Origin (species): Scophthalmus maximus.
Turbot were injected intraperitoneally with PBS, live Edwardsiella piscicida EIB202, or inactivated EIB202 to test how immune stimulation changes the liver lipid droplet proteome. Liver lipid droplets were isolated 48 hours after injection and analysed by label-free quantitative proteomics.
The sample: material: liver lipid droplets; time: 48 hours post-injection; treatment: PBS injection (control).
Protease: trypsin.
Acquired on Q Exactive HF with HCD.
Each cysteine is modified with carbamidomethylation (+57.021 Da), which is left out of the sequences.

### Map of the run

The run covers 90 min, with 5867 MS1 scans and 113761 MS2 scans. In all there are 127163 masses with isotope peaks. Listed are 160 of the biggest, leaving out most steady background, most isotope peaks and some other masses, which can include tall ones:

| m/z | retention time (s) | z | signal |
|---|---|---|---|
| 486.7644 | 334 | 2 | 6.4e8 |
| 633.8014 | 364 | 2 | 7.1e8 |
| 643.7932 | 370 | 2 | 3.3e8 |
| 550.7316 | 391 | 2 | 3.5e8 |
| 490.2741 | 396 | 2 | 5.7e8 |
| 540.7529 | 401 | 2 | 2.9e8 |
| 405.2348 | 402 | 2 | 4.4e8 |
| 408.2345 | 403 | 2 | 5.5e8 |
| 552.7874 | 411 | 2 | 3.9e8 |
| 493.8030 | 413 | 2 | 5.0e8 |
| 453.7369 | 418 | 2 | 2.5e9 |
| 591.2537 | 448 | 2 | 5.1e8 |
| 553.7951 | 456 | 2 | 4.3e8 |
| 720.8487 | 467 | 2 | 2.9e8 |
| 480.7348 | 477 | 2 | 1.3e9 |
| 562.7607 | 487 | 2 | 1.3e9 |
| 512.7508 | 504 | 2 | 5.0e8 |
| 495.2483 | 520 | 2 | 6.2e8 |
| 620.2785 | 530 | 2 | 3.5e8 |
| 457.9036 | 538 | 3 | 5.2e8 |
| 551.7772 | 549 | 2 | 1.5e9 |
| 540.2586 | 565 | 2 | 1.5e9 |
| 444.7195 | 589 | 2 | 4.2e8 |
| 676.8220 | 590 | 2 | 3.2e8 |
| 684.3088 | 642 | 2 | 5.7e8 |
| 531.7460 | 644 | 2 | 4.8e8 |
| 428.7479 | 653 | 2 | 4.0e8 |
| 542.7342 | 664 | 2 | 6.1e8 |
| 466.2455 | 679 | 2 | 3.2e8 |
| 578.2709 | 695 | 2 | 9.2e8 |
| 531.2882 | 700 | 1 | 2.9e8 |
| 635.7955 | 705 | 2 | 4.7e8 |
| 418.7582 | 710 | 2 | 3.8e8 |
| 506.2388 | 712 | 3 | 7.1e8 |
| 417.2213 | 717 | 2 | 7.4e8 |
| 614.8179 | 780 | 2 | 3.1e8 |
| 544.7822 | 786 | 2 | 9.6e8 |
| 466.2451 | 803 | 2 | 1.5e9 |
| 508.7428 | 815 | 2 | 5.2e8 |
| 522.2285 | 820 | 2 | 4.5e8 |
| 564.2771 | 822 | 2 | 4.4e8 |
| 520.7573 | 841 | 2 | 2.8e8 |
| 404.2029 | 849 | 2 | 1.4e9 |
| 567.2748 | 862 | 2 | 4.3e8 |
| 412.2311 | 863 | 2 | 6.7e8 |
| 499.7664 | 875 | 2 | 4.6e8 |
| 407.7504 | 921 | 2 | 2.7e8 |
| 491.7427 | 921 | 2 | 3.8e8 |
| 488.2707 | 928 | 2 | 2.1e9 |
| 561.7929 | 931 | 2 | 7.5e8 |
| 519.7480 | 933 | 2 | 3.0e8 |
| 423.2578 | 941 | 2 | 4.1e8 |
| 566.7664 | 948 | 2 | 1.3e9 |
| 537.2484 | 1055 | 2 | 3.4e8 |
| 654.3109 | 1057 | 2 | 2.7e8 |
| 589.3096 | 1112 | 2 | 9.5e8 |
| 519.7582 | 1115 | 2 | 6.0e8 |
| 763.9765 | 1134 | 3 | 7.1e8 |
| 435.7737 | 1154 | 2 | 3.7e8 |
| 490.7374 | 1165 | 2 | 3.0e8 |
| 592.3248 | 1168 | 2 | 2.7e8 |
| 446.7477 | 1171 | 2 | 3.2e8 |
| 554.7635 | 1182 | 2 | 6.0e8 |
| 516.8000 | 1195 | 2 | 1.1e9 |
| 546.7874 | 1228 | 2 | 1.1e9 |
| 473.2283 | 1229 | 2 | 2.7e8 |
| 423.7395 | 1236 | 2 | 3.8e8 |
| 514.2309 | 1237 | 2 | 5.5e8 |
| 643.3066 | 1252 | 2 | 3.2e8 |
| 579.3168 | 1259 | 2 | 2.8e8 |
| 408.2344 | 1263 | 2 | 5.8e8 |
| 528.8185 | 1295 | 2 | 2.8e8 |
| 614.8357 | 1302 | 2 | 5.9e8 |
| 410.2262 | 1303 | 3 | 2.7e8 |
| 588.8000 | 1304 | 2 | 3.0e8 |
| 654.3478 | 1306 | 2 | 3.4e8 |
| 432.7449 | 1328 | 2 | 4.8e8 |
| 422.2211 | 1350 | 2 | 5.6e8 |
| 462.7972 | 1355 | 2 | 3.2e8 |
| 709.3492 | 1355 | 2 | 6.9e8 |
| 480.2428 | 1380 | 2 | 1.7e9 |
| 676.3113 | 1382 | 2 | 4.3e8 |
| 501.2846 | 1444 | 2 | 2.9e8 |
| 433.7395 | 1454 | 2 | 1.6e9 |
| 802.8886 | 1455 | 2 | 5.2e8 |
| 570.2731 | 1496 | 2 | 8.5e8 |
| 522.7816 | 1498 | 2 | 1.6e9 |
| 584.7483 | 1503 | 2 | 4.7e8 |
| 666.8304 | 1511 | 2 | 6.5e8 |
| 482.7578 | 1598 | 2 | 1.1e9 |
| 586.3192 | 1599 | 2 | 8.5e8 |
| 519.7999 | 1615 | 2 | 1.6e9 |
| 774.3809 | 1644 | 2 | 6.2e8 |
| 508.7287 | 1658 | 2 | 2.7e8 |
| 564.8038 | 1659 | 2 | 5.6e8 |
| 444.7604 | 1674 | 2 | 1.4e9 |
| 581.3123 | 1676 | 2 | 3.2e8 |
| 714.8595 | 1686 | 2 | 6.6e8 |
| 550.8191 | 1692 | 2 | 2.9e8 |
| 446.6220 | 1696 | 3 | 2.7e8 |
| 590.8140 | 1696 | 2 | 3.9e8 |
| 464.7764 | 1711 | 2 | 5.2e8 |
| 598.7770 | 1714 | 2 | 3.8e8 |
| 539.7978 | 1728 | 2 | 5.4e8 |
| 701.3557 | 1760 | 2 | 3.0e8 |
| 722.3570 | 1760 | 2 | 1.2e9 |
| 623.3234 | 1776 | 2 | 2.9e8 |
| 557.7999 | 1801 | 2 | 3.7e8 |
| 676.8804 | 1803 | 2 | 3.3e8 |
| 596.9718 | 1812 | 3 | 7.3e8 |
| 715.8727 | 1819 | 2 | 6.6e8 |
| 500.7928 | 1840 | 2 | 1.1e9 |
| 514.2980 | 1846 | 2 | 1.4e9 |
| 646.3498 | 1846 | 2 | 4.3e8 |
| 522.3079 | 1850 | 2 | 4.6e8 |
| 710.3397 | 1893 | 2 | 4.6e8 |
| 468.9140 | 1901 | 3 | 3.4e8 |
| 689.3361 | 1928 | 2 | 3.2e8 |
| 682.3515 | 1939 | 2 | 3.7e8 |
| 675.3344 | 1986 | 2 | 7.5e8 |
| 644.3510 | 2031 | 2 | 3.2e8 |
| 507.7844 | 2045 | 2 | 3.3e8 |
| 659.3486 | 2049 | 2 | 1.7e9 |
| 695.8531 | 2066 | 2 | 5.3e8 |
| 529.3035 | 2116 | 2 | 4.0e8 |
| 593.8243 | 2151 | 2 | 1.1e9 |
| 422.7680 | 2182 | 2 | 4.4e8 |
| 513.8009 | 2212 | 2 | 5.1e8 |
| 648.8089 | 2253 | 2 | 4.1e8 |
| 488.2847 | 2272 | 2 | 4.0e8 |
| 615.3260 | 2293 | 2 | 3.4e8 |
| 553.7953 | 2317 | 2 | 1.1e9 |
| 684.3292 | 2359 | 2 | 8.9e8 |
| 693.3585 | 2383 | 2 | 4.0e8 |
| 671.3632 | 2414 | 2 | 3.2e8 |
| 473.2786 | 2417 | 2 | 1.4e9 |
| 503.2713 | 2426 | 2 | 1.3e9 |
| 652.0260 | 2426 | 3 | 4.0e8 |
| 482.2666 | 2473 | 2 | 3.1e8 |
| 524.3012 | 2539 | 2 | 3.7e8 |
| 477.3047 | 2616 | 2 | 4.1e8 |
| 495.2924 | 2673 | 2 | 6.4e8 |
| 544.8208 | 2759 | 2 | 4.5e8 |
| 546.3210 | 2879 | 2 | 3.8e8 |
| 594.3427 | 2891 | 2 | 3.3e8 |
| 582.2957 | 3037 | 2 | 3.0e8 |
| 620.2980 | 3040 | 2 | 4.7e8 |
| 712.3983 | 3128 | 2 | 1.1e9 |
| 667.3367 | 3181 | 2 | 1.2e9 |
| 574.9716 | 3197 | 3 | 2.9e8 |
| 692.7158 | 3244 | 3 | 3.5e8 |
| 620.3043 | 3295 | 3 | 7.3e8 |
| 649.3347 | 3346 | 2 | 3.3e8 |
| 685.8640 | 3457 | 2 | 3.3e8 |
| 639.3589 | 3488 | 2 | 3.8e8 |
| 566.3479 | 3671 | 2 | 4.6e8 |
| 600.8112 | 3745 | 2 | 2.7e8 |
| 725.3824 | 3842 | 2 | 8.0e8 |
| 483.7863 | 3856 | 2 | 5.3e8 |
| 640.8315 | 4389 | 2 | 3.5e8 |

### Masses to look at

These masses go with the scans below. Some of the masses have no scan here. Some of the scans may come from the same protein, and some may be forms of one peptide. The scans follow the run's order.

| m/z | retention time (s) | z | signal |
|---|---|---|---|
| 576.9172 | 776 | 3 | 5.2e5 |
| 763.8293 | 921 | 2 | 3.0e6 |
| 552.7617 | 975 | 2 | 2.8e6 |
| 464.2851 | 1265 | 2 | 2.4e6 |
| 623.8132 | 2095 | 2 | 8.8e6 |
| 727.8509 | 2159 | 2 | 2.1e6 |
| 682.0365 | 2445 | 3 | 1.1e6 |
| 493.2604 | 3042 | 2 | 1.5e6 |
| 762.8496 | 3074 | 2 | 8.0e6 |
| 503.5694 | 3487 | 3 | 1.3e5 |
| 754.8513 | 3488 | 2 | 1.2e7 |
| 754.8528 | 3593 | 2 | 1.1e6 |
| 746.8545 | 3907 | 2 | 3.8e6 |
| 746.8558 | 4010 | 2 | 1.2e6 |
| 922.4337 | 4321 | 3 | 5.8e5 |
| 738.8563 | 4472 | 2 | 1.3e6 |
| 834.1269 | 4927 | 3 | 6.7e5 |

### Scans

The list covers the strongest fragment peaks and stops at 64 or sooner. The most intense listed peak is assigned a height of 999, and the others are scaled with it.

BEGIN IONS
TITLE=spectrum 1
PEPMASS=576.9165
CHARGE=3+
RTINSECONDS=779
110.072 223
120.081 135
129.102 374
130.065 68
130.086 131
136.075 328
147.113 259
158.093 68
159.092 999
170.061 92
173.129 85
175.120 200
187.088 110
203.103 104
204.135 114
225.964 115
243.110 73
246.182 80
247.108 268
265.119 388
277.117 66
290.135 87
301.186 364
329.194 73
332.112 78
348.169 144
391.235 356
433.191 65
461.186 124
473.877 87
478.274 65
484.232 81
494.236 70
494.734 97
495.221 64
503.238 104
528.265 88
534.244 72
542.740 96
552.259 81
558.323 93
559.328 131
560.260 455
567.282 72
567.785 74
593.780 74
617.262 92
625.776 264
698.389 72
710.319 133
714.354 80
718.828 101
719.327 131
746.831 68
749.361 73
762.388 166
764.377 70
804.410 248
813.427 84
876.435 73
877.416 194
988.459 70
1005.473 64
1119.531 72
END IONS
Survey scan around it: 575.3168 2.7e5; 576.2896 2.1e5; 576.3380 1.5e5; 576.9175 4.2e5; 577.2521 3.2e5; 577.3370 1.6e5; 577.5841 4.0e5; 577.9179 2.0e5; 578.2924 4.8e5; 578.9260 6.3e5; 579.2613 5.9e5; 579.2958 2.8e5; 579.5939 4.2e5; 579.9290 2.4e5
Peak labels: 147.11 = y1 +K, 204.14 = y2 +G, 301.19 = y3 +P, 762.39 = y7, 877.42 = y8 +D, 1005.47 = y9 +Q, 503.24 = y9(2+), 1119.53 = y10 +N, 560.26 = y10(2+), 625.78 = y11(2+) +M, 718.83 = y12(2+) +W, 129.10 = y1-H2O, 130.09 = y1-NH3, 698.39 = y7-CH4SO, 988.46 = y9-NH3, 494.24 = y9-H2O(2+), 494.73 = y9-NH3(2+), 528.27 = y10-CH4SO(2+), 593.78 = y11-CH4SO(2+), 617.26 = y11-NH3(2+), 710.32 = y12-NH3(2+), 461.19 = b3-H2O, 265.12 = a2, 243.11 = internal NQ, 136.08 = Imm-Y, 159.09 = Imm-W, 719.33 = y12(2+) 13C
Best match: EYWMNQDGEM(+15.99)KPGK (confidence 99%)
Source protein: Activated RNA polymerase II transcriptional coactivator p15 (SMAX5B_021235, A0A2U9BSU8)

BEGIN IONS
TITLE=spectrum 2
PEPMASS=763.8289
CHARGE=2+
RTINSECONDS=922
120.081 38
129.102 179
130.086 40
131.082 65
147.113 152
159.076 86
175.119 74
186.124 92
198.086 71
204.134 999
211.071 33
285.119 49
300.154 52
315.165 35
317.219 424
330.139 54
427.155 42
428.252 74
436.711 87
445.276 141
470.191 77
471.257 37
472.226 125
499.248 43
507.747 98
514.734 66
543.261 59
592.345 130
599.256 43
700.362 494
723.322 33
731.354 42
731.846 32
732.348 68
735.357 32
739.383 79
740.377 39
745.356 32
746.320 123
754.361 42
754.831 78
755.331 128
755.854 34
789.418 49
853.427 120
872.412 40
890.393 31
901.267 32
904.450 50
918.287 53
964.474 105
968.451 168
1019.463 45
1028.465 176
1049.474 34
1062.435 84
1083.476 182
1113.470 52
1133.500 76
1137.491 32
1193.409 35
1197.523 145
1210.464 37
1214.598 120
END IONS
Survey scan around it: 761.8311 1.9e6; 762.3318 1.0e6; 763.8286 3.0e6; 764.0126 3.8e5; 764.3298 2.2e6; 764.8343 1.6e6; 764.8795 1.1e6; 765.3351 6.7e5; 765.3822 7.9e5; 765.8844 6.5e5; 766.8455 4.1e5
Peak labels: 147.11 = y1 +K, 204.13 = y2 +G, 317.22 = y3 +I, 445.28 = y4 +Q, 592.35 = y5 +F, 739.38 = y6 +M(+15.99), 853.43 = y7 +N, 968.45 = y8 +D, 1083.48 = y9 +D, 1197.52 = y10 +N, 159.08 = b2 +AS, 330.14 = b4 +GN, 129.10 = y1-H2O, 130.09 = y1-NH3, 186.12 = y2-H2O, 428.25 = y4-NH3, 904.45 = y8-CH4SO, 198.09 = b3-H2O, 427.16 = b5-NH3, 918.29 = b9-NH3, 1193.41 = b11-NH3, 131.08 = a2, 754.83 = p-H2O(2+), 120.08 = Imm-F, 755.33 = p-H2O(2+) 13C
Best match: ASGNNDDNM(+15.99)FQIGK (confidence 99%)
Source protein: Activated RNA polymerase II transcriptional coactivator p15 (SMAX5B_021235, A0A2U9BSU8)

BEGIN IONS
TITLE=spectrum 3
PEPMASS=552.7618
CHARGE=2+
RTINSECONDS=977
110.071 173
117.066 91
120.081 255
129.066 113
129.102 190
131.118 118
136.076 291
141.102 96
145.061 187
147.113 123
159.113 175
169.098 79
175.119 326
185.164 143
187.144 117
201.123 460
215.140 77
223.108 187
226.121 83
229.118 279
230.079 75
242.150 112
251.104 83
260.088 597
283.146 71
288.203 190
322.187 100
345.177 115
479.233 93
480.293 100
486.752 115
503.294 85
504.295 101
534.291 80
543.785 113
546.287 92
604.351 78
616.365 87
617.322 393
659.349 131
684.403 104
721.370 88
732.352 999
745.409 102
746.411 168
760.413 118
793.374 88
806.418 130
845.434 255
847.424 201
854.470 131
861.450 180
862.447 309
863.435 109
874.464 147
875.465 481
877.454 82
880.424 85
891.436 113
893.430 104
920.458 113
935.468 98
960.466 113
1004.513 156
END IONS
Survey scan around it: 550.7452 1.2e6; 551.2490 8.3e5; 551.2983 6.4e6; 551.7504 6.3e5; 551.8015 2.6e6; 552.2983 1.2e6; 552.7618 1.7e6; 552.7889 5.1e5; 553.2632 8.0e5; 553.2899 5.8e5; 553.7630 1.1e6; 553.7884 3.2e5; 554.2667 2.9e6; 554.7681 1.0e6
Peak labels: 175.12 = y1 +R, 546.29 = y4 +ELE, 617.32 = y5 +A, 732.35 = y6 +D, 845.43 = y7 +I, 960.47 = y8 +D, 145.06 = b2 +SG, 260.09 = b3 +D, 117.07 = a2
Best match: SGDIDAELER (confidence 99%)
Source protein: Protein phosphatase 1, regulatory subunit 13 like (ppp1r13l, A0A8D3BES7)

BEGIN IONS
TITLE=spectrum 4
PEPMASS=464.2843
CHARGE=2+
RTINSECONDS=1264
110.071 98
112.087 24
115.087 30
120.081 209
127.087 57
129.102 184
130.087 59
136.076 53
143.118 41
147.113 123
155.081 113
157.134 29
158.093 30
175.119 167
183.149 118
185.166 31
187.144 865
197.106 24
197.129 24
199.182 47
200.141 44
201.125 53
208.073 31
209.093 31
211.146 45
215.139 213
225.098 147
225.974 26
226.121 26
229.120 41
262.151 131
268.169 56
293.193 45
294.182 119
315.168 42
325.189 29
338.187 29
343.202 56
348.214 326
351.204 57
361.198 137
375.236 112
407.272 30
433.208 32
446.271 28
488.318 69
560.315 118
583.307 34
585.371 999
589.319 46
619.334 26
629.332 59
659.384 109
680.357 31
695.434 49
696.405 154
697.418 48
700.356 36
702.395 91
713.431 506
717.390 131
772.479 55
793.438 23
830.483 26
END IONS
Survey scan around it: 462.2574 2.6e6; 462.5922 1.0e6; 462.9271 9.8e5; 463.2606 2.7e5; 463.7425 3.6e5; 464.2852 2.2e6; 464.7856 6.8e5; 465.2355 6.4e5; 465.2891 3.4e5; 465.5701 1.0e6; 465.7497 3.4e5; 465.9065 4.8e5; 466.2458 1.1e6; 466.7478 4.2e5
Peak labels: 175.12 = y1 +R, 262.15 = y2 +S, 375.24 = y3 +I, 488.32 = y4 +I, 585.37 = y5 +P, 293.19 = y5(2+), 713.43 = y6 +Q, 215.14 = b2 +TI, 343.20 = b3 +Q, 158.09 = y1-NH3, 696.41 = y6-NH3, 348.21 = y6-H2O(2+), 197.13 = b2-H2O, 325.19 = b3-H2O, 187.14 = a2, 183.15 = internal PI-CO, 201.13 = internal IS, 211.15 = internal PI, 112.09 = Imm-R-NH3
Best match: TIQPIISR (confidence 99%)
Source protein: Protein phosphatase 1, regulatory subunit 13 like (ppp1r13l, A0A8D3BES7)

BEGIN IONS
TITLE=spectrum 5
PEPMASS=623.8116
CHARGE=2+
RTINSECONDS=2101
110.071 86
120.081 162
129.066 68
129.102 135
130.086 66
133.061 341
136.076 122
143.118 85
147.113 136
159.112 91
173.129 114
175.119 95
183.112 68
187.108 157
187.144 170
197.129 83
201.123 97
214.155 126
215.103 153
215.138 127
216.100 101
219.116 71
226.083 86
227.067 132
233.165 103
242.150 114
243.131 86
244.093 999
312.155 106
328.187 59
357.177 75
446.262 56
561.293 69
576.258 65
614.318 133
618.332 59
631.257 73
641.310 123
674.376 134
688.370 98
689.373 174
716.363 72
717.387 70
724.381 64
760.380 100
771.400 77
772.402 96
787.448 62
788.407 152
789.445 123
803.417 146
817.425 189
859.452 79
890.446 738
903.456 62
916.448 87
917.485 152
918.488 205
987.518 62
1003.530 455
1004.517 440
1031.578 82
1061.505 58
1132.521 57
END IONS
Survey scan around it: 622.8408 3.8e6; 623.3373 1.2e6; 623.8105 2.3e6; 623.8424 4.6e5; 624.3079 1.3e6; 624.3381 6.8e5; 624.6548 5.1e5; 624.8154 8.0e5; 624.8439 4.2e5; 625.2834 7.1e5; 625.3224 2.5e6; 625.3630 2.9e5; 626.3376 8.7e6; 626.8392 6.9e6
Peak labels: 147.11 = y1 +K, 446.26 = y4 +DAI, 561.29 = y5 +D, 674.38 = y6 +I, 803.42 = y7 +E, 890.45 = y8 +S, 1003.53 = y9 +I, 244.09 = b2 +DQ, 357.18 = b3 +I, 129.10 = y1-H2O, 130.09 = y1-NH3, 226.08 = b2-H2O, 227.07 = b2-NH3, 216.10 = a2
Best match: DQISEIDDAIK (confidence 99%)
Source protein: Activated RNA polymerase II transcriptional coactivator p15 (SMAX5B_021235, A0A2U9BSU8)

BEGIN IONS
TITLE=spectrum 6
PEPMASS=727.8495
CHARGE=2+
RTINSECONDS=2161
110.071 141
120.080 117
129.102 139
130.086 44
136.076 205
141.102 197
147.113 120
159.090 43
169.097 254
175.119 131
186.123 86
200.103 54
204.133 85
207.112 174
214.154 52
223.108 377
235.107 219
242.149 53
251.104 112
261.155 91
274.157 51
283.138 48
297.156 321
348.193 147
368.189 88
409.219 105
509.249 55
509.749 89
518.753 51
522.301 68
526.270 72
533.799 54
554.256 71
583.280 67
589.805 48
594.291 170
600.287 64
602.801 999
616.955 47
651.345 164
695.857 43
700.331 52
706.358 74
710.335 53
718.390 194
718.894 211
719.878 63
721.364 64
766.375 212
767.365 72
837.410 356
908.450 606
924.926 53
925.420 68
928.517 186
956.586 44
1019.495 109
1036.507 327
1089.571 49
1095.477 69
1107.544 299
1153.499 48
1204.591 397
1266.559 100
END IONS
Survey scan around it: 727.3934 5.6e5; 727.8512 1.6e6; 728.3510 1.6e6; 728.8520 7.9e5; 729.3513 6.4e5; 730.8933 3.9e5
Peak labels: 175.12 = y1 +R, 409.22 = y3 +SF, 522.30 = y4 +L, 651.35 = y5 +E, 766.38 = y6 +D, 837.41 = y7 +A, 908.45 = y8 +A, 1036.51 = y9 +Q, 518.75 = y9(2+), 1107.54 = y10 +A, 1204.59 = y11 +P, 602.80 = y11(2+), 251.10 = b2 +SY, 509.75 = y9-H2O(2+), 594.29 = y11-NH3(2+), 223.11 = a2, 141.10 = internal PA-CO, 169.10 = internal PA, 200.10 = internal AQ, 207.11 = internal SF-CO, 235.11 = internal SF, 297.16 = internal PAQ, 348.19 = internal LSF, 554.26 = internal PAQAAD, 120.08 = Imm-F, 136.08 = Imm-Y
Best match: SYPAQAADELSFR (confidence 99%)
Source protein: Protein phosphatase 1, regulatory subunit 13 like (ppp1r13l, A0A8D3BES7)

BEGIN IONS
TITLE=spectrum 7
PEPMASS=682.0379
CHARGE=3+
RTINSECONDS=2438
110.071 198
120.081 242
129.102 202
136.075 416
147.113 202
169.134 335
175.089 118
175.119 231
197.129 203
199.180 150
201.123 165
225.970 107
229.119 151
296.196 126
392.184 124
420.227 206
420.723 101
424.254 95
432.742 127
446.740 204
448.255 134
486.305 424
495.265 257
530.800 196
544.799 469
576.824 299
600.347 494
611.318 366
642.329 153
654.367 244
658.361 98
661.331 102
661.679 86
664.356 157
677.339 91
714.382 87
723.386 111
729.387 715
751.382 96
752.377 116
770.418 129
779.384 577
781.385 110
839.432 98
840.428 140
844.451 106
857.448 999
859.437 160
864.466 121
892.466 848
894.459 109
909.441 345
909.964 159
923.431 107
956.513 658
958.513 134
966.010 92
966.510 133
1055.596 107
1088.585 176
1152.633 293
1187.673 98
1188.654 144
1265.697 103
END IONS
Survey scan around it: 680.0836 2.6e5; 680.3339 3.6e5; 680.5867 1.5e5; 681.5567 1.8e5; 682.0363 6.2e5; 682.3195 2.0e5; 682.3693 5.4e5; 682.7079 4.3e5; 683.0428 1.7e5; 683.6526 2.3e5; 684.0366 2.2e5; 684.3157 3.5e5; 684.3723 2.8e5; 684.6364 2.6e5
Peak labels: 175.12 = y1 +R, 486.31 = y4 +PTL, 600.35 = y5 +N, 729.39 = y6 +E, 857.45 = y7 +Q, 956.51 = y8 +V, 1055.60 = y9 +V, 1152.63 = y10 +P, 576.82 = y10(2+), 1265.70 = y11 +I, 770.42 = y13(2+) +HH, 966.01 = y16(2+) +DYI, 229.12 = b2 +LD, 392.18 = b3 +Y, 642.33 = b5 +IH, 779.38 = b6 +H, 892.47 = b7 +I, 446.74 = b7(2+), 495.27 = b8(2+) +P, 1088.59 = b9 +V, 544.80 = b9(2+), 1187.67 = b10 +V, 658.36 = b11(2+) +Q, 839.43 = y7-H2O, 840.43 = y7-NH3, 420.23 = y7-H2O(2+), 714.38 = b12-NH3(2+), 201.12 = a2, 169.13 = internal PV-CO, 197.13 = internal PV, 296.20 = internal PVV, 424.25 = internal PVVQ, 110.07 = Imm-H, 136.08 = Imm-Y, 966.51 = y16(2+) 13C
Best match: LDYIHHIPVVQENPTLR (confidence 99%)
Source protein: Protein phosphatase 1, regulatory subunit 13 like (ppp1r13l, A0A8D3BES7)

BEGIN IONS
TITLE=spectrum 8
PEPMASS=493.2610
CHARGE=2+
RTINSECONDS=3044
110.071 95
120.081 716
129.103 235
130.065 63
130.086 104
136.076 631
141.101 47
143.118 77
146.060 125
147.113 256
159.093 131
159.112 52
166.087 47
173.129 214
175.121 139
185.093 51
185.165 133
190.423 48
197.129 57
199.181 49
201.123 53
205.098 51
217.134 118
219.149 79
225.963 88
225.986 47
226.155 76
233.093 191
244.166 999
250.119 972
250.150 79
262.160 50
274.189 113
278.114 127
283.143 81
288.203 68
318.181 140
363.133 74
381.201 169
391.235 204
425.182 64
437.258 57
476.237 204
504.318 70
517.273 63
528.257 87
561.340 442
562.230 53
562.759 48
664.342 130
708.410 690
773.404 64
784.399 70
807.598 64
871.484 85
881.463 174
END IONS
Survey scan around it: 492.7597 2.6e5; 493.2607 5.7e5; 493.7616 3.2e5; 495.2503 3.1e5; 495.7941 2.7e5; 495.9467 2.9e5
Peak labels: 147.11 = y1 +K, 244.17 = y2 +P, 391.24 = y3 +F, 504.32 = y4 +L, 561.34 = y5 +G, 708.41 = y6 +F, 278.11 = b2 +NY, 425.18 = b3 +F, 129.10 = y1-H2O, 130.09 = y1-NH3, 226.16 = y2-H2O, 250.12 = a2, 205.10 = internal FG, 318.18 = internal FGL, 120.08 = Imm-F, 136.08 = Imm-Y
Best match: NYFGLFPK (confidence 99%)
Source protein: Protein phosphatase 1, regulatory subunit 13 like (ppp1r13l, A0A8D3BES7)

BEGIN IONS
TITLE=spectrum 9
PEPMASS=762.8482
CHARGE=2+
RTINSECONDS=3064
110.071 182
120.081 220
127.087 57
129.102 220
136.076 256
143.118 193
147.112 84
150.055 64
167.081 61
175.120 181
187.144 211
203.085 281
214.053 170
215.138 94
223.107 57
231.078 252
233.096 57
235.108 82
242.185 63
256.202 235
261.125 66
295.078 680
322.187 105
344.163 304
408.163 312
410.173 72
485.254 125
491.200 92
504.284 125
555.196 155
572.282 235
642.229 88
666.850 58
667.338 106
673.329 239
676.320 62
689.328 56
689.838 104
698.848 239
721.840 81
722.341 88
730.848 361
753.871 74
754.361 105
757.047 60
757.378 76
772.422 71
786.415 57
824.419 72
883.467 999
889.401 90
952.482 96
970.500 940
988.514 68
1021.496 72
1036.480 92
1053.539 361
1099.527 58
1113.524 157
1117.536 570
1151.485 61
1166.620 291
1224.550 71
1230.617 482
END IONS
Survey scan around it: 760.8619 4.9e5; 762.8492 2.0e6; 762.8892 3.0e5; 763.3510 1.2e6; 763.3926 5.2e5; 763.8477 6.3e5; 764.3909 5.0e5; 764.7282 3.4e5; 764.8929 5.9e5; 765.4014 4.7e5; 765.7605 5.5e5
Peak labels: 175.12 = y1 +R, 322.19 = y2 +F, 485.25 = y3 +Y, 572.28 = y4 +S, 673.33 = y5 +T, 786.42 = y6 +L, 883.47 = y7 +P, 970.50 = y8 +S, 1117.54 = y9 +M(+15.99), 1230.62 = y10 +L, 295.08 = b2 +MM(+31.99), 408.16 = b3 +L, 555.20 = b4 +M(+15.99), 642.23 = b5 +S, 952.48 = y8-H2O, 1053.54 = y9-CH4SO, 1099.53 = y9-H2O, 1166.62 = y10-CH4SO, 491.20 = b4-CH4SO, 730.85 = p-CH4SO(2+), 187.14 = internal LT-CO, 215.14 = internal LT, 261.13 = internal LM(+15.99), 120.08 = Imm-F, 136.08 = Imm-Y
Best match: MM(+31.99)LM(+15.99)SPLTSYFR (confidence 55%) or M(+31.99)MLM(+15.99)SPLTSYFR (confidence 35%)
Same sequence; the site is what is uncertain.
Source protein: Microsomal glutathione S-transferase 1.1 (LOC118301297, A0A8D3BC97)

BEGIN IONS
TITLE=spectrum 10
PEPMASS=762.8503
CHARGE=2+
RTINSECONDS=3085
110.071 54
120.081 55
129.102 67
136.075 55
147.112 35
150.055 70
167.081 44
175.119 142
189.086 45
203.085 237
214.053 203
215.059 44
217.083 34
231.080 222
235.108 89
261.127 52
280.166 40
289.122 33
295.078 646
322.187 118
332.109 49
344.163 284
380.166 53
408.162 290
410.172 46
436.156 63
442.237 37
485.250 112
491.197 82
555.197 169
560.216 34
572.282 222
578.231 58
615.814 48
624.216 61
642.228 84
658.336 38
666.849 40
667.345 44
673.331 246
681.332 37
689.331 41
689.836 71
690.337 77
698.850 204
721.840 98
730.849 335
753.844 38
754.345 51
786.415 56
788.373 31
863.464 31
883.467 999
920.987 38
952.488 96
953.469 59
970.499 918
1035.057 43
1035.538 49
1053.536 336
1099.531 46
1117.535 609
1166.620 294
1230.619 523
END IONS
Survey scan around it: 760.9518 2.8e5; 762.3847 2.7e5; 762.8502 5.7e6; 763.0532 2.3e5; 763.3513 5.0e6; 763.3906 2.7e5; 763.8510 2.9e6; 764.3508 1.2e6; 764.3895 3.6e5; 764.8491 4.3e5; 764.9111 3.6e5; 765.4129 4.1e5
Peak labels: 175.12 = y1 +R, 322.19 = y2 +F, 485.25 = y3 +Y, 572.28 = y4 +S, 673.33 = y5 +T, 786.42 = y6 +L, 883.47 = y7 +P, 442.24 = y7(2+), 970.50 = y8 +S, 1117.54 = y9 +M(+15.99), 1230.62 = y10 +L, 615.81 = y10(2+), 681.33 = y11(2+) +M, 295.08 = b2 +M(+31.99)M, 408.16 = b3 +L, 555.20 = b4 +M(+15.99), 642.23 = b5 +S, 952.49 = y8-H2O, 953.47 = y8-NH3, 1053.54 = y9-CH4SO, 1099.53 = y9-H2O, 1166.62 = y10-CH4SO, 491.20 = b4-CH4SO, 578.23 = b5-CH4SO, 624.22 = b5-H2O, 788.37 = b7-CH4SO, 380.17 = a3, 730.85 = p-CH4SO(2+), 753.84 = p-H2O(2+), 189.09 = internal TS, 261.13 = internal LM(+15.99), 120.08 = Imm-F, 136.08 = Imm-Y, 754.35 = p-H2O(2+) 13C
Best match: M(+31.99)MLM(+15.99)SPLTSYFR (confidence 50%) or MM(+31.99)LM(+15.99)SPLTSYFR (confidence 40%)
Same sequence; the site is what is uncertain.
Source protein: Microsomal glutathione S-transferase 1.1 (LOC118301297, A0A8D3BC97)

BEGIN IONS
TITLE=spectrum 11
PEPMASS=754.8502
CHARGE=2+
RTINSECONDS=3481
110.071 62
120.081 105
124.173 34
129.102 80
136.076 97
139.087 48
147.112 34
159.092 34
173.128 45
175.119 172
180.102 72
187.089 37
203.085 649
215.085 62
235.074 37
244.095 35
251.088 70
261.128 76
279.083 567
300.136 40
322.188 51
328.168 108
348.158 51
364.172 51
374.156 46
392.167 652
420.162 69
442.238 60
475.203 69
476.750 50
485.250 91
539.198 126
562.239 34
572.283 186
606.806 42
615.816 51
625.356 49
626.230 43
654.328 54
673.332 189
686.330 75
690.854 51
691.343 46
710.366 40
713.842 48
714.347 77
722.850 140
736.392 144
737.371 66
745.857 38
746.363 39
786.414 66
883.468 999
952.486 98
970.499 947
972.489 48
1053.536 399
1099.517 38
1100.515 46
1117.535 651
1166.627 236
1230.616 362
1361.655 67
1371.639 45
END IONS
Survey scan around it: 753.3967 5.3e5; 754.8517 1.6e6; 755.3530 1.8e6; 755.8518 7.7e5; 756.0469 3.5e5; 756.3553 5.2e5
Peak labels: 175.12 = y1 +R, 322.19 = y2 +F, 485.25 = y3 +Y, 572.28 = y4 +S, 673.33 = y5 +T, 786.41 = y6 +L, 883.47 = y7 +P, 442.24 = y7(2+), 970.50 = y8 +S, 1117.54 = y9 +M(+15.99), 1230.62 = y10 +L, 615.82 = y10(2+), 1361.66 = y11 +M, 279.08 = b2 +M(+15.99)M, 392.17 = b3 +L, 539.20 = b4 +M(+15.99), 626.23 = b5 +S, 952.49 = y8-H2O, 476.75 = y8-H2O(2+), 1053.54 = y9-CH4SO, 1099.52 = y9-H2O, 1100.52 = y9-NH3, 1166.63 = y10-CH4SO, 606.81 = y10-H2O(2+), 215.09 = b2-CH4SO, 328.17 = b3-CH4SO, 374.16 = b3-H2O, 475.20 = b4-CH4SO, 562.24 = b5-CH4SO, 251.09 = a2, 364.17 = a3, 722.85 = p-CH4SO(2+), 235.07 = internal M(+15.99)S, 261.13 = internal LM(+15.99), 348.16 = internal LM(+15.99)S, 120.08 = Imm-F, 136.08 = Imm-Y
Best match: M(+15.99)MLM(+15.99)SPLTSYFR (confidence 90%) or MM(+15.99)LM(+15.99)SPLTSYFR (confidence 10%)
Same sequence; the site is what is uncertain.
Source protein: Microsomal glutathione S-transferase 1.1 (LOC118301297, A0A8D3BC97)

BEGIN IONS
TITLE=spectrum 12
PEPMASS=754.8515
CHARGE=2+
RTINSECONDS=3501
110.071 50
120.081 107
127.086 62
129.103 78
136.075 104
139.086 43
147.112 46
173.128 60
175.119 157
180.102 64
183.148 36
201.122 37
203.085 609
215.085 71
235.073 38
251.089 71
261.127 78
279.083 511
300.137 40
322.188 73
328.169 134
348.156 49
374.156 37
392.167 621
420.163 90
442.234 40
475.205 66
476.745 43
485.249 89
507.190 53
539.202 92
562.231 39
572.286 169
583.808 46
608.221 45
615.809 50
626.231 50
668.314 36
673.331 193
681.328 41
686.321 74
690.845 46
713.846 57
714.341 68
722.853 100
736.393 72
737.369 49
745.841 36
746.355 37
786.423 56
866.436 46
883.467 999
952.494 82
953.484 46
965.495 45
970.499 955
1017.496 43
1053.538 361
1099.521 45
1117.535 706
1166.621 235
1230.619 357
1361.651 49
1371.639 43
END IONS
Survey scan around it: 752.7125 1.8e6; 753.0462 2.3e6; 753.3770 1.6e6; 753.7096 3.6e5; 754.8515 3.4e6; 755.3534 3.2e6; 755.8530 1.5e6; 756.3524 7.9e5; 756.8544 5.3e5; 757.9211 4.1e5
Same precursor as scan 11 and at about the same time. Recurring here: scan 11's y5, y7, y7(2+), y8, y9, y10, y10(2+) and y11.
Peak labels: 175.12 = y1 +R, 322.19 = y2 +F, 485.25 = y3 +Y, 572.29 = y4 +S, 673.33 = y5 +T, 883.47 = y7 +PL, 442.23 = y7(2+), 970.50 = y8 +S, 1117.54 = y9 +M(+15.99), 1230.62 = y10 +L, 615.81 = y10(2+), 1361.65 = y11 +M, 681.33 = y11(2+), 279.08 = b2 +M(+15.99)M, 392.17 = b3 +L, 539.20 = b4 +M(+15.99), 626.23 = b5 +S, 866.44 = y7-NH3, 952.49 = y8-H2O, 476.75 = y8-H2O(2+), 1053.54 = y9-CH4SO, 1099.52 = y9-H2O, 1166.62 = y10-CH4SO, 215.09 = b2-CH4SO, 328.17 = b3-CH4SO, 374.16 = b3-H2O, 475.21 = b4-CH4SO, 608.22 = b5-H2O, 251.09 = a2, 722.85 = p-CH4SO(2+), 745.84 = p-H2O(2+), 235.07 = internal M(+15.99)S, 261.13 = internal LM(+15.99), 120.08 = Imm-F, 136.08 = Imm-Y
Best match: M(+15.99)MLM(+15.99)SPLTSYFR (confidence 85%) or MM(+15.99)LM(+15.99)SPLTSYFR (confidence 15%)
Same sequence; the site is what is uncertain.
Source protein: Microsomal glutathione S-transferase 1.1 (LOC118301297, A0A8D3BC97)

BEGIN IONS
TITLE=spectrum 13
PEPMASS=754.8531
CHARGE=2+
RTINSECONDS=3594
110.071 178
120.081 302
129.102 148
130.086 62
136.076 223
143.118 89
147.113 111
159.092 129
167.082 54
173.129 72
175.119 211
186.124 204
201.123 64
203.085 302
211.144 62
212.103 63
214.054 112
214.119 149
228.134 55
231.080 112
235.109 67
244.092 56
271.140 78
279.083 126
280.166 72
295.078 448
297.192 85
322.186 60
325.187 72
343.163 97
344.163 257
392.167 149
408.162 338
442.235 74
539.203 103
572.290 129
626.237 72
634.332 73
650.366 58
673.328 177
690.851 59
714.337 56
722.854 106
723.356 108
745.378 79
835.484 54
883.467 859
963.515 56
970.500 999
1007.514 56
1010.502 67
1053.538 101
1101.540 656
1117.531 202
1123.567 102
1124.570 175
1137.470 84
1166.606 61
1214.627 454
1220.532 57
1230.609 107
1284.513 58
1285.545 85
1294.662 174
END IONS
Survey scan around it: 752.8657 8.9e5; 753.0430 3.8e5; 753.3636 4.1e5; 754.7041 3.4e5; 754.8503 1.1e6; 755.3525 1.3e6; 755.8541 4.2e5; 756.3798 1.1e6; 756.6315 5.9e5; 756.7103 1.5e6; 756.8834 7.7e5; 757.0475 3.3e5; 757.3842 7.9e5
Same precursor as scan 12, but 2 min later. A modification may sit on another residue here, which would move the fragments between the two sites. Recurring here: scan 12's b4, b5, y1, y2, y5, y7, y7(2+) and y8.
Peak labels: 175.12 = y1 +R, 322.19 = y2 +F, 673.33 = y5 +TSY, 883.47 = y7 +PL, 442.24 = y7(2+), 970.50 = y8 +S, 1101.54 = y9 +M, 1214.63 = y10 +L, 295.08 = b2 +M(+15.99)M(+15.99), 408.16 = b3 +L, 539.20 = b4 +M, 626.24 = b5 +S, 231.08 = b2-CH4SO, 344.16 = b3-CH4SO, 722.85 = p-CH4SO(2+), 211.14 = internal PL, 392.17 = internal M(+15.99)LM, 120.08 = Imm-F, 136.08 = Imm-Y, 723.36 = p-CH4SO(2+) 13C
Best match: M(+15.99)M(+15.99)LMSPLTSYFR (confidence 95%)
Source protein: Microsomal glutathione S-transferase 1.1 (LOC118301297, A0A8D3BC97)

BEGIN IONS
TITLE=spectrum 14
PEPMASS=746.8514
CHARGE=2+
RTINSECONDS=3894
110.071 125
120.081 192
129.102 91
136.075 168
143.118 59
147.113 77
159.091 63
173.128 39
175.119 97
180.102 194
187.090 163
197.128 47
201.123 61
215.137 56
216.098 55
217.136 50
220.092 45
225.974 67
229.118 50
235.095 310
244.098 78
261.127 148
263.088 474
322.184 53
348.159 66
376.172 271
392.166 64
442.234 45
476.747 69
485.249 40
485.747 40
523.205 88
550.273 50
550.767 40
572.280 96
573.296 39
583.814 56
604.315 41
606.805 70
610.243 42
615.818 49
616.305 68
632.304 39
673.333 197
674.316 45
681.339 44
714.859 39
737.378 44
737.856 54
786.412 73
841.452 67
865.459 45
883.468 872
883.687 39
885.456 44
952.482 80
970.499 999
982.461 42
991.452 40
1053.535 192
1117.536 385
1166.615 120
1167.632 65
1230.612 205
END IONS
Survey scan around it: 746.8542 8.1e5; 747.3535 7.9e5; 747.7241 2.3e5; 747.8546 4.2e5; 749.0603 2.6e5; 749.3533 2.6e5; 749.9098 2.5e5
Against scan 11, this peptide measures about 16.00 Da lighter. Shared peaks include scan 11's y5, y6, y7, y7(2+), y8, y9, y10 and y10(2+). Shifted by that mass: that scan's b2 to 263.09, b3 to 376.17, b4 to 523.21, b5 to 610.24.
Peak labels: 175.12 = y1 +R, 322.18 = y2 +F, 485.25 = y3 +Y, 572.28 = y4 +S, 673.33 = y5 +T, 786.41 = y6 +L, 883.47 = y7 +P, 442.23 = y7(2+), 970.50 = y8 +S, 485.75 = y8(2+), 1117.54 = y9 +M(+15.99), 1230.61 = y10 +L, 615.82 = y10(2+), 681.34 = y11(2+) +M, 263.09 = b2 +MM, 376.17 = b3 +L, 523.21 = b4 +M(+15.99), 610.24 = b5 +S, 865.46 = y7-H2O, 952.48 = y8-H2O, 476.75 = y8-H2O(2+), 1053.54 = y9-CH4SO, 550.27 = y9-H2O(2+), 550.77 = y9-NH3(2+), 1166.62 = y10-CH4SO, 583.81 = y10-CH4SO(2+), 606.81 = y10-H2O(2+), 235.10 = a2, 714.86 = p-CH4SO(2+), 737.86 = p-H2O(2+), 197.13 = internal LT-H2O, 215.14 = internal LT, 261.13 = internal LM(+15.99), 348.16 = internal LM(+15.99)S, 392.17 = internal MLM(+15.99), 120.08 = Imm-F, 136.08 = Imm-Y
Best match: MMLM(+15.99)SPLTSYFR (confidence 99%)
Source protein: Microsomal glutathione S-transferase 1.1 (LOC118301297, A0A8D3BC97)

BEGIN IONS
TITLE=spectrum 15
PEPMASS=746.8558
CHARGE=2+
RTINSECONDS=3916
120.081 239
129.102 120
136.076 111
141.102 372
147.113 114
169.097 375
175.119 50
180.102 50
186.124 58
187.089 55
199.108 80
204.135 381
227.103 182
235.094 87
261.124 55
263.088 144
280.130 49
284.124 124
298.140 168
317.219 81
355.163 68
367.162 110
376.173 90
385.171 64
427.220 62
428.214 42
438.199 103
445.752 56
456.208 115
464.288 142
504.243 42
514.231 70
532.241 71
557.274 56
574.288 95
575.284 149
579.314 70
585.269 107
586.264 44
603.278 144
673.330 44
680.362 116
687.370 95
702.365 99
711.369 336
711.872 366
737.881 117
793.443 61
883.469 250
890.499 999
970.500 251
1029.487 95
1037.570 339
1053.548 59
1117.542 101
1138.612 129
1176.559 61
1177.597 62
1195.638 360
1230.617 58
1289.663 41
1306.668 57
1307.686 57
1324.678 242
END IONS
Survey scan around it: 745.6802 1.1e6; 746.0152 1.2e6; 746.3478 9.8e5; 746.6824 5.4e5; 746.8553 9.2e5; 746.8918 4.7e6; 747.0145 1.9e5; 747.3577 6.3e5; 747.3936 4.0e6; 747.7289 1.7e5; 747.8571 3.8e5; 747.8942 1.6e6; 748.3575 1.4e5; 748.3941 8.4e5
The same precursor as scan 14 and at about the same time. Shared peaks include that scan's b2, b3, y1, y5, y7, y8, y9 and y10.
Peak labels: 175.12 = y1 +R, 673.33 = y5, 883.47 = y7 +PL, 970.50 = y8 +S, 1117.54 = y9 +M(+15.99), 1230.62 = y10 +L, 263.09 = b2 +MM, 376.17 = b3 +L, 235.09 = a2, 120.08 = Imm-F, 136.08 = Imm-Y
Best match: MMLM(+15.99)SPLTSYFR (confidence 99%)
Source protein: Microsomal glutathione S-transferase 1.1 (LOC118301297, A0A8D3BC97)
Probably co-isolated: APEGTFPLTDFIGK/2 at m/z 746.89, with 147.11 = y1, 169.10 = b2, 204.14 = y2, 298.14 = b3, 317.22 = y3, 355.16 = b4, 456.21 = b5, 464.29 = y4, 579.31 = y5, 603.28 = b6, 680.36 = y6, 793.44 = y7, 890.50 = y8, 1029.49 = b10, 1037.57 = y9, 1138.61 = y10, 1176.56 = b11, 1195.64 = y11, 1324.68 = y12

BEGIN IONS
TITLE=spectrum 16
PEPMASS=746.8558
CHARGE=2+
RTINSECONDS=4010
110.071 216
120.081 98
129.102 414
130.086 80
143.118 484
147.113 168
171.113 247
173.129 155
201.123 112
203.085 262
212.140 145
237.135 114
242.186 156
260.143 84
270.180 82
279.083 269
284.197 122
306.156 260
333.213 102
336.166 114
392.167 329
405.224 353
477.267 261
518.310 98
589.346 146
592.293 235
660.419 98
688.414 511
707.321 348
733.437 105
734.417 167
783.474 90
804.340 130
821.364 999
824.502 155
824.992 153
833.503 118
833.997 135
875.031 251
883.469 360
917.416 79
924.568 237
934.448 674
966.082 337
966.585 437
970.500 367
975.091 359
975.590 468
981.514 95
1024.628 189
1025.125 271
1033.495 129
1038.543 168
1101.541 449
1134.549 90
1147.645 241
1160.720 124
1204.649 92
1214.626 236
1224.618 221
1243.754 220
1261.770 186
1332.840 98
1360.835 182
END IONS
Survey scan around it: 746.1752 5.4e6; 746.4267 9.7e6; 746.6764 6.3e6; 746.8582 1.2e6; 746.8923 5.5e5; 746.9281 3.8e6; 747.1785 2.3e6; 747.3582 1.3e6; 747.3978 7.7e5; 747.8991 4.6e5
Peak labels: 883.47 = y7, 970.50 = y8 +S, 1101.54 = y9 +M, 1214.63 = y10 +L, 279.08 = b2 +M(+15.99)M, 392.17 = b3 +L, 120.08 = Imm-F
Best match: M(+15.99)MLMSPLTSYFR (confidence 45%) or MM(+15.99)LMSPLTSYFR (confidence 45%)
Same sequence; the site is what is uncertain.
Source protein: Microsomal glutathione S-transferase 1.1 (LOC118301297, A0A8D3BC97)

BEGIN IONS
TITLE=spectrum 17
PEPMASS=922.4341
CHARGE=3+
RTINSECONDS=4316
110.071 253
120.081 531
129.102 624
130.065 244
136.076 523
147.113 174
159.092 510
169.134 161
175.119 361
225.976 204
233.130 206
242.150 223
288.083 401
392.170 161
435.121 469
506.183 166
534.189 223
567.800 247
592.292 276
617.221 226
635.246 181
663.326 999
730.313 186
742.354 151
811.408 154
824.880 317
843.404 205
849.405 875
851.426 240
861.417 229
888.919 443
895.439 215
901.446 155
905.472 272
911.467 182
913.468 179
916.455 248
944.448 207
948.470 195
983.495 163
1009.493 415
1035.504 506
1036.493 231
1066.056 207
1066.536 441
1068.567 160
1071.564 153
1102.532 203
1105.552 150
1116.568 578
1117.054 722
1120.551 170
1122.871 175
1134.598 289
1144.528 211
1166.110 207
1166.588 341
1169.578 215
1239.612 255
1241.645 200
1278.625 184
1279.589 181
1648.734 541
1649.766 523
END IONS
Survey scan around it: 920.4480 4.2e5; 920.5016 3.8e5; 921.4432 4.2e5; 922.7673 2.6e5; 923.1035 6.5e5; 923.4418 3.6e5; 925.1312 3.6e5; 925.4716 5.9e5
Peak labels: 175.12 = y1 +R, 392.17 = y3 +CG, 592.29 = y5 +SL, 663.33 = y6 +A, 849.41 = y7 +W, 1648.73 = y14, 824.88 = y14(2+), 888.92 = y15(2+) +K, 1009.49 = y17(2+) +LQ, 1116.57 = y19(2+) +TI, 1166.11 = y20(2+) +V, 1239.61 = y21(2+) +M(+15.99), 288.08 = b3 +DGD, 435.12 = b4 +M(+15.99), 534.19 = b5 +V, 635.25 = b6 +T, 861.42 = b8 +IL, 944.45 = y16-NH3(2+), 617.22 = b6-H2O, 730.31 = b7-H2O, 843.40 = b8-H2O, 242.15 = internal LQ, 159.09 = Imm-W
Best match: DGDM(+15.99)VTILQKPEGSGWWWASLCGR (confidence 99%)
Source protein: Protein phosphatase 1, regulatory subunit 13 like (ppp1r13l, A0A8D3BES7)

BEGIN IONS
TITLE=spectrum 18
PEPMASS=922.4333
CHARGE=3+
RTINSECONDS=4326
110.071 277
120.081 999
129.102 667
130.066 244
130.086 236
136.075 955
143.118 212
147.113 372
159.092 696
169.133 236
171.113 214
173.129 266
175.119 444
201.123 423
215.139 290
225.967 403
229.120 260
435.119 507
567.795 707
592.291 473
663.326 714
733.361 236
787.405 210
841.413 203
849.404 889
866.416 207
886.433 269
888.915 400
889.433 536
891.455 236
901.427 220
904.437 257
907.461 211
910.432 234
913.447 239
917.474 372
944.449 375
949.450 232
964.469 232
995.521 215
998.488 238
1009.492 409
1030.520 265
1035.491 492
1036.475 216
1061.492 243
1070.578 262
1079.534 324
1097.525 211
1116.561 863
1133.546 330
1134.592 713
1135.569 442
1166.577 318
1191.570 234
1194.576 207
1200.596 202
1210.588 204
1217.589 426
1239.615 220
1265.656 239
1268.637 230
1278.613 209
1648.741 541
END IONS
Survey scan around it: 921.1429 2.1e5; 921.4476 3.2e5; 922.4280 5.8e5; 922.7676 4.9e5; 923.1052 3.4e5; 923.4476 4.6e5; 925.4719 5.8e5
The same precursor as scan 17 and at about the same time. Recurring here: scan 17's y5, y6, y7, y14, y15(2+), y17(2+), y19(2+) and y21(2+).
Peak labels: 175.12 = y1 +R, 592.29 = y5, 663.33 = y6 +A, 849.40 = y7 +W, 1035.49 = y8 +W, 1648.74 = y14, 888.92 = y15(2+) +K, 1009.49 = y17(2+) +LQ, 1116.56 = y19(2+) +TI, 1239.62 = y21(2+) +M(+15.99)V, 435.12 = b4, 944.45 = y16-NH3(2+), 159.09 = Imm-W
Best match: DGDM(+15.99)VTILQKPEGSGWWWASLCGR (confidence 90%)
Source protein: Protein phosphatase 1, regulatory subunit 13 like (ppp1r13l, A0A8D3BES7)

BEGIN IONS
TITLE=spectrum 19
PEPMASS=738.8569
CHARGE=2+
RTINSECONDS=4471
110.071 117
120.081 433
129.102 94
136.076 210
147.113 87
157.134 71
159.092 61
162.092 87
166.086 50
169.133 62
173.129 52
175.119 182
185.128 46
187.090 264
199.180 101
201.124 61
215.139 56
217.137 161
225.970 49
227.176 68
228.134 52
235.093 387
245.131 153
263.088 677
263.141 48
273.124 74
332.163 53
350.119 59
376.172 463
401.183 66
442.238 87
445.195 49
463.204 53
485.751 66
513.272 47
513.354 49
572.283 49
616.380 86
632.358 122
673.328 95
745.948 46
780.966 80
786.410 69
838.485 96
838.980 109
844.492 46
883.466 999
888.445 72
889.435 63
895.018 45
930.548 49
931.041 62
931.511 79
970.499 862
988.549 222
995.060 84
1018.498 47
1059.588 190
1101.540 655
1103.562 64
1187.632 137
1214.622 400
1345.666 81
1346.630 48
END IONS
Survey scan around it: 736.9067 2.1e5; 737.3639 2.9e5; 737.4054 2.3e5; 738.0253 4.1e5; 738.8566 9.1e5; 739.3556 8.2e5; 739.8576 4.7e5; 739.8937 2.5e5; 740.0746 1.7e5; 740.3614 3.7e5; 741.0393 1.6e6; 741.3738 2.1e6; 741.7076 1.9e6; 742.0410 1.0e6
Relative to scan 14, the neutral mass is about 15.99 Da lighter. Shared peaks include that scan's y1, y4, y5, y6, y7, y7(2+), y8 and y8(2+). Shifted by that mass: that scan's y9 to 1101.54, y10 to 1214.62.
Peak labels: 175.12 = y1 +R, 572.28 = y4 +SYF, 673.33 = y5 +T, 786.41 = y6 +L, 883.47 = y7 +P, 442.24 = y7(2+), 970.50 = y8 +S, 485.75 = y8(2+), 1101.54 = y9 +M, 1214.62 = y10 +L, 1345.67 = y11 +M, 263.09 = b2 +MM, 376.17 = b3 +L, 235.09 = a2, 215.14 = internal LT, 217.14 = internal ML-CO, 245.13 = internal ML, 332.16 = internal LMS, 463.20 = internal MLMS, 120.08 = Imm-F, 136.08 = Imm-Y
Best match: MMLMSPLTSYFR (confidence 99%)
Source protein: Microsomal glutathione S-transferase 1.1 (LOC118301297, A0A8D3BC97)

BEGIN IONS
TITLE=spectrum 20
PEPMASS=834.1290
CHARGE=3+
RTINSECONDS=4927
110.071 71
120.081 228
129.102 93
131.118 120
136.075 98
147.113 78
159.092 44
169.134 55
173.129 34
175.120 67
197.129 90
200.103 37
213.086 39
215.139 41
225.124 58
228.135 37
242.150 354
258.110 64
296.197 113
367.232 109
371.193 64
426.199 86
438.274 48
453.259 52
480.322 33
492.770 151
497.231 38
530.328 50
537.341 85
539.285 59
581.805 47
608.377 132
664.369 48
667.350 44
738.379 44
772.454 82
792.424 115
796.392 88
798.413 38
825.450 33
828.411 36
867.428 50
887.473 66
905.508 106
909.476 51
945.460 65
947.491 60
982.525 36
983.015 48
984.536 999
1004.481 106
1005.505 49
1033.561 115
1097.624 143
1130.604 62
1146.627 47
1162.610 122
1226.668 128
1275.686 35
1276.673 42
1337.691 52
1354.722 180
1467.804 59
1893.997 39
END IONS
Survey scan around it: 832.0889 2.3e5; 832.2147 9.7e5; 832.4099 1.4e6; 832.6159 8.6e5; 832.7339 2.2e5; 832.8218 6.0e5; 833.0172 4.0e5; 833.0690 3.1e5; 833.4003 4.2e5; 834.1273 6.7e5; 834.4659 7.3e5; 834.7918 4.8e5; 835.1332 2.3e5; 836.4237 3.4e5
Peak labels: 175.12 = y1 +R, 530.33 = y4 +ELL, 772.45 = y6 +LE, 887.47 = y7 +D, 984.54 = y8 +P, 492.77 = y8(2+), 1097.62 = y9 +I, 1226.67 = y10 +E, 1354.72 = y11 +Q, 1467.80 = y12 +I, 982.53 = y17(2+), 242.15 = b2 +LQ, 438.27 = b4 +PV, 537.34 = b5 +V, 608.38 = b6 +A, 905.51 = b9 +PEA, 1033.56 = b10 +Q, 1337.69 = y11-NH3, 825.45 = y14-NH3(2+), 225.12 = b2-NH3, 169.13 = internal PV-CO, 197.13 = internal PV, 200.10 = internal AQ, 213.09 = internal PD, 258.11 = internal QE, 296.20 = internal PVV, 367.23 = internal PVVA, 371.19 = internal IQE, 426.20 = internal PEAQ, 539.29 = internal PEAQI
Best match: LQPVVAPEAQIQEIPDLEELLR (confidence 99%)
Source protein: Protein phosphatase 1, regulatory subunit 13 like (ppp1r13l, A0A8D3BES7)

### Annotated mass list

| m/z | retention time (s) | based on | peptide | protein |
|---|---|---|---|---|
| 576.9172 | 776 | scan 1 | EYWMNQDGEM(+15.99)KPGK | Activated RNA polymerase II transcriptional coactivator p15 (A0A2U9BSU8) |
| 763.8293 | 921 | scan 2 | ASGNNDDNM(+15.99)FQIGK | Activated RNA polymerase II transcriptional coactivator p15 (A0A2U9BSU8) |
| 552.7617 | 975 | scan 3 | SGDIDAELER | ppp1r13l |
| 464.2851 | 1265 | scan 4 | TIQPIISR | ppp1r13l |
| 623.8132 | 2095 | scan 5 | DQISEIDDAIK | Activated RNA polymerase II transcriptional coactivator p15 (A0A2U9BSU8) |
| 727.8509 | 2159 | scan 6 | SYPAQAADELSFR | ppp1r13l |
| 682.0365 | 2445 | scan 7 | LDYIHHIPVVQENPTLR | ppp1r13l |
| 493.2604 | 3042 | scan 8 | NYFGLFPK | ppp1r13l |
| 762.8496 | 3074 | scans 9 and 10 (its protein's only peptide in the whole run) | MM(+31.99)LM(+15.99)SPLTSYFR (site uncertain) | Microsomal glutathione S-transferase 1.1 (A0A8D3BC97) (rests on one peptide) |
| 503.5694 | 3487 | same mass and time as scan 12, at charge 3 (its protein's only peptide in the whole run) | M(+15.99)MLM(+15.99)SPLTSYFR (site uncertain) | Microsomal glutathione S-transferase 1.1 (A0A8D3BC97) (rests on one peptide) |
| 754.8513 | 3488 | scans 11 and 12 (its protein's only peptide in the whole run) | M(+15.99)MLM(+15.99)SPLTSYFR (site uncertain) | Microsomal glutathione S-transferase 1.1 (A0A8D3BC97) (rests on one peptide) |
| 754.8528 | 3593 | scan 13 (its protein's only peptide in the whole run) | M(+15.99)M(+15.99)LMSPLTSYFR | Microsomal glutathione S-transferase 1.1 (A0A8D3BC97) (rests on one peptide) |
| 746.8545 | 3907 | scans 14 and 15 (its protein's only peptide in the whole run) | MMLM(+15.99)SPLTSYFR | Microsomal glutathione S-transferase 1.1 (A0A8D3BC97) (rests on one peptide) |
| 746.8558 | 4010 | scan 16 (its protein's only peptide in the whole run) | M(+15.99)MLMSPLTSYFR (site uncertain) | Microsomal glutathione S-transferase 1.1 (A0A8D3BC97) (rests on one peptide) |
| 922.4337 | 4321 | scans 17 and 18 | DGDM(+15.99)VTILQKPEGSGWWWASLCGR | ppp1r13l |
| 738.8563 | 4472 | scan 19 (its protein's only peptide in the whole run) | MMLMSPLTSYFR | Microsomal glutathione S-transferase 1.1 (A0A8D3BC97) (rests on one peptide) |
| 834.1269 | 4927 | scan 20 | LQPVVAPEAQIQEIPDLEELLR | ppp1r13l |

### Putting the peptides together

- Scans 1, 2 and 5: 3 peptides of Activated RNA polymerase II transcriptional coactivator p15 (SMAX5B_021235, A0A2U9BSU8). These scans cover residues 161-174, 193-206 and 221-231 of its 233 residues.
- Scans 3, 4, 6, 7, 8, 17, 18 and 20: 7 peptides of Protein phosphatase 1, regulatory subunit 13 like (ppp1r13l, A0A8D3BES7). These scans cover residues 438-445, 531-557, 575-596, 844-880 and 887-894 of its 901 residues.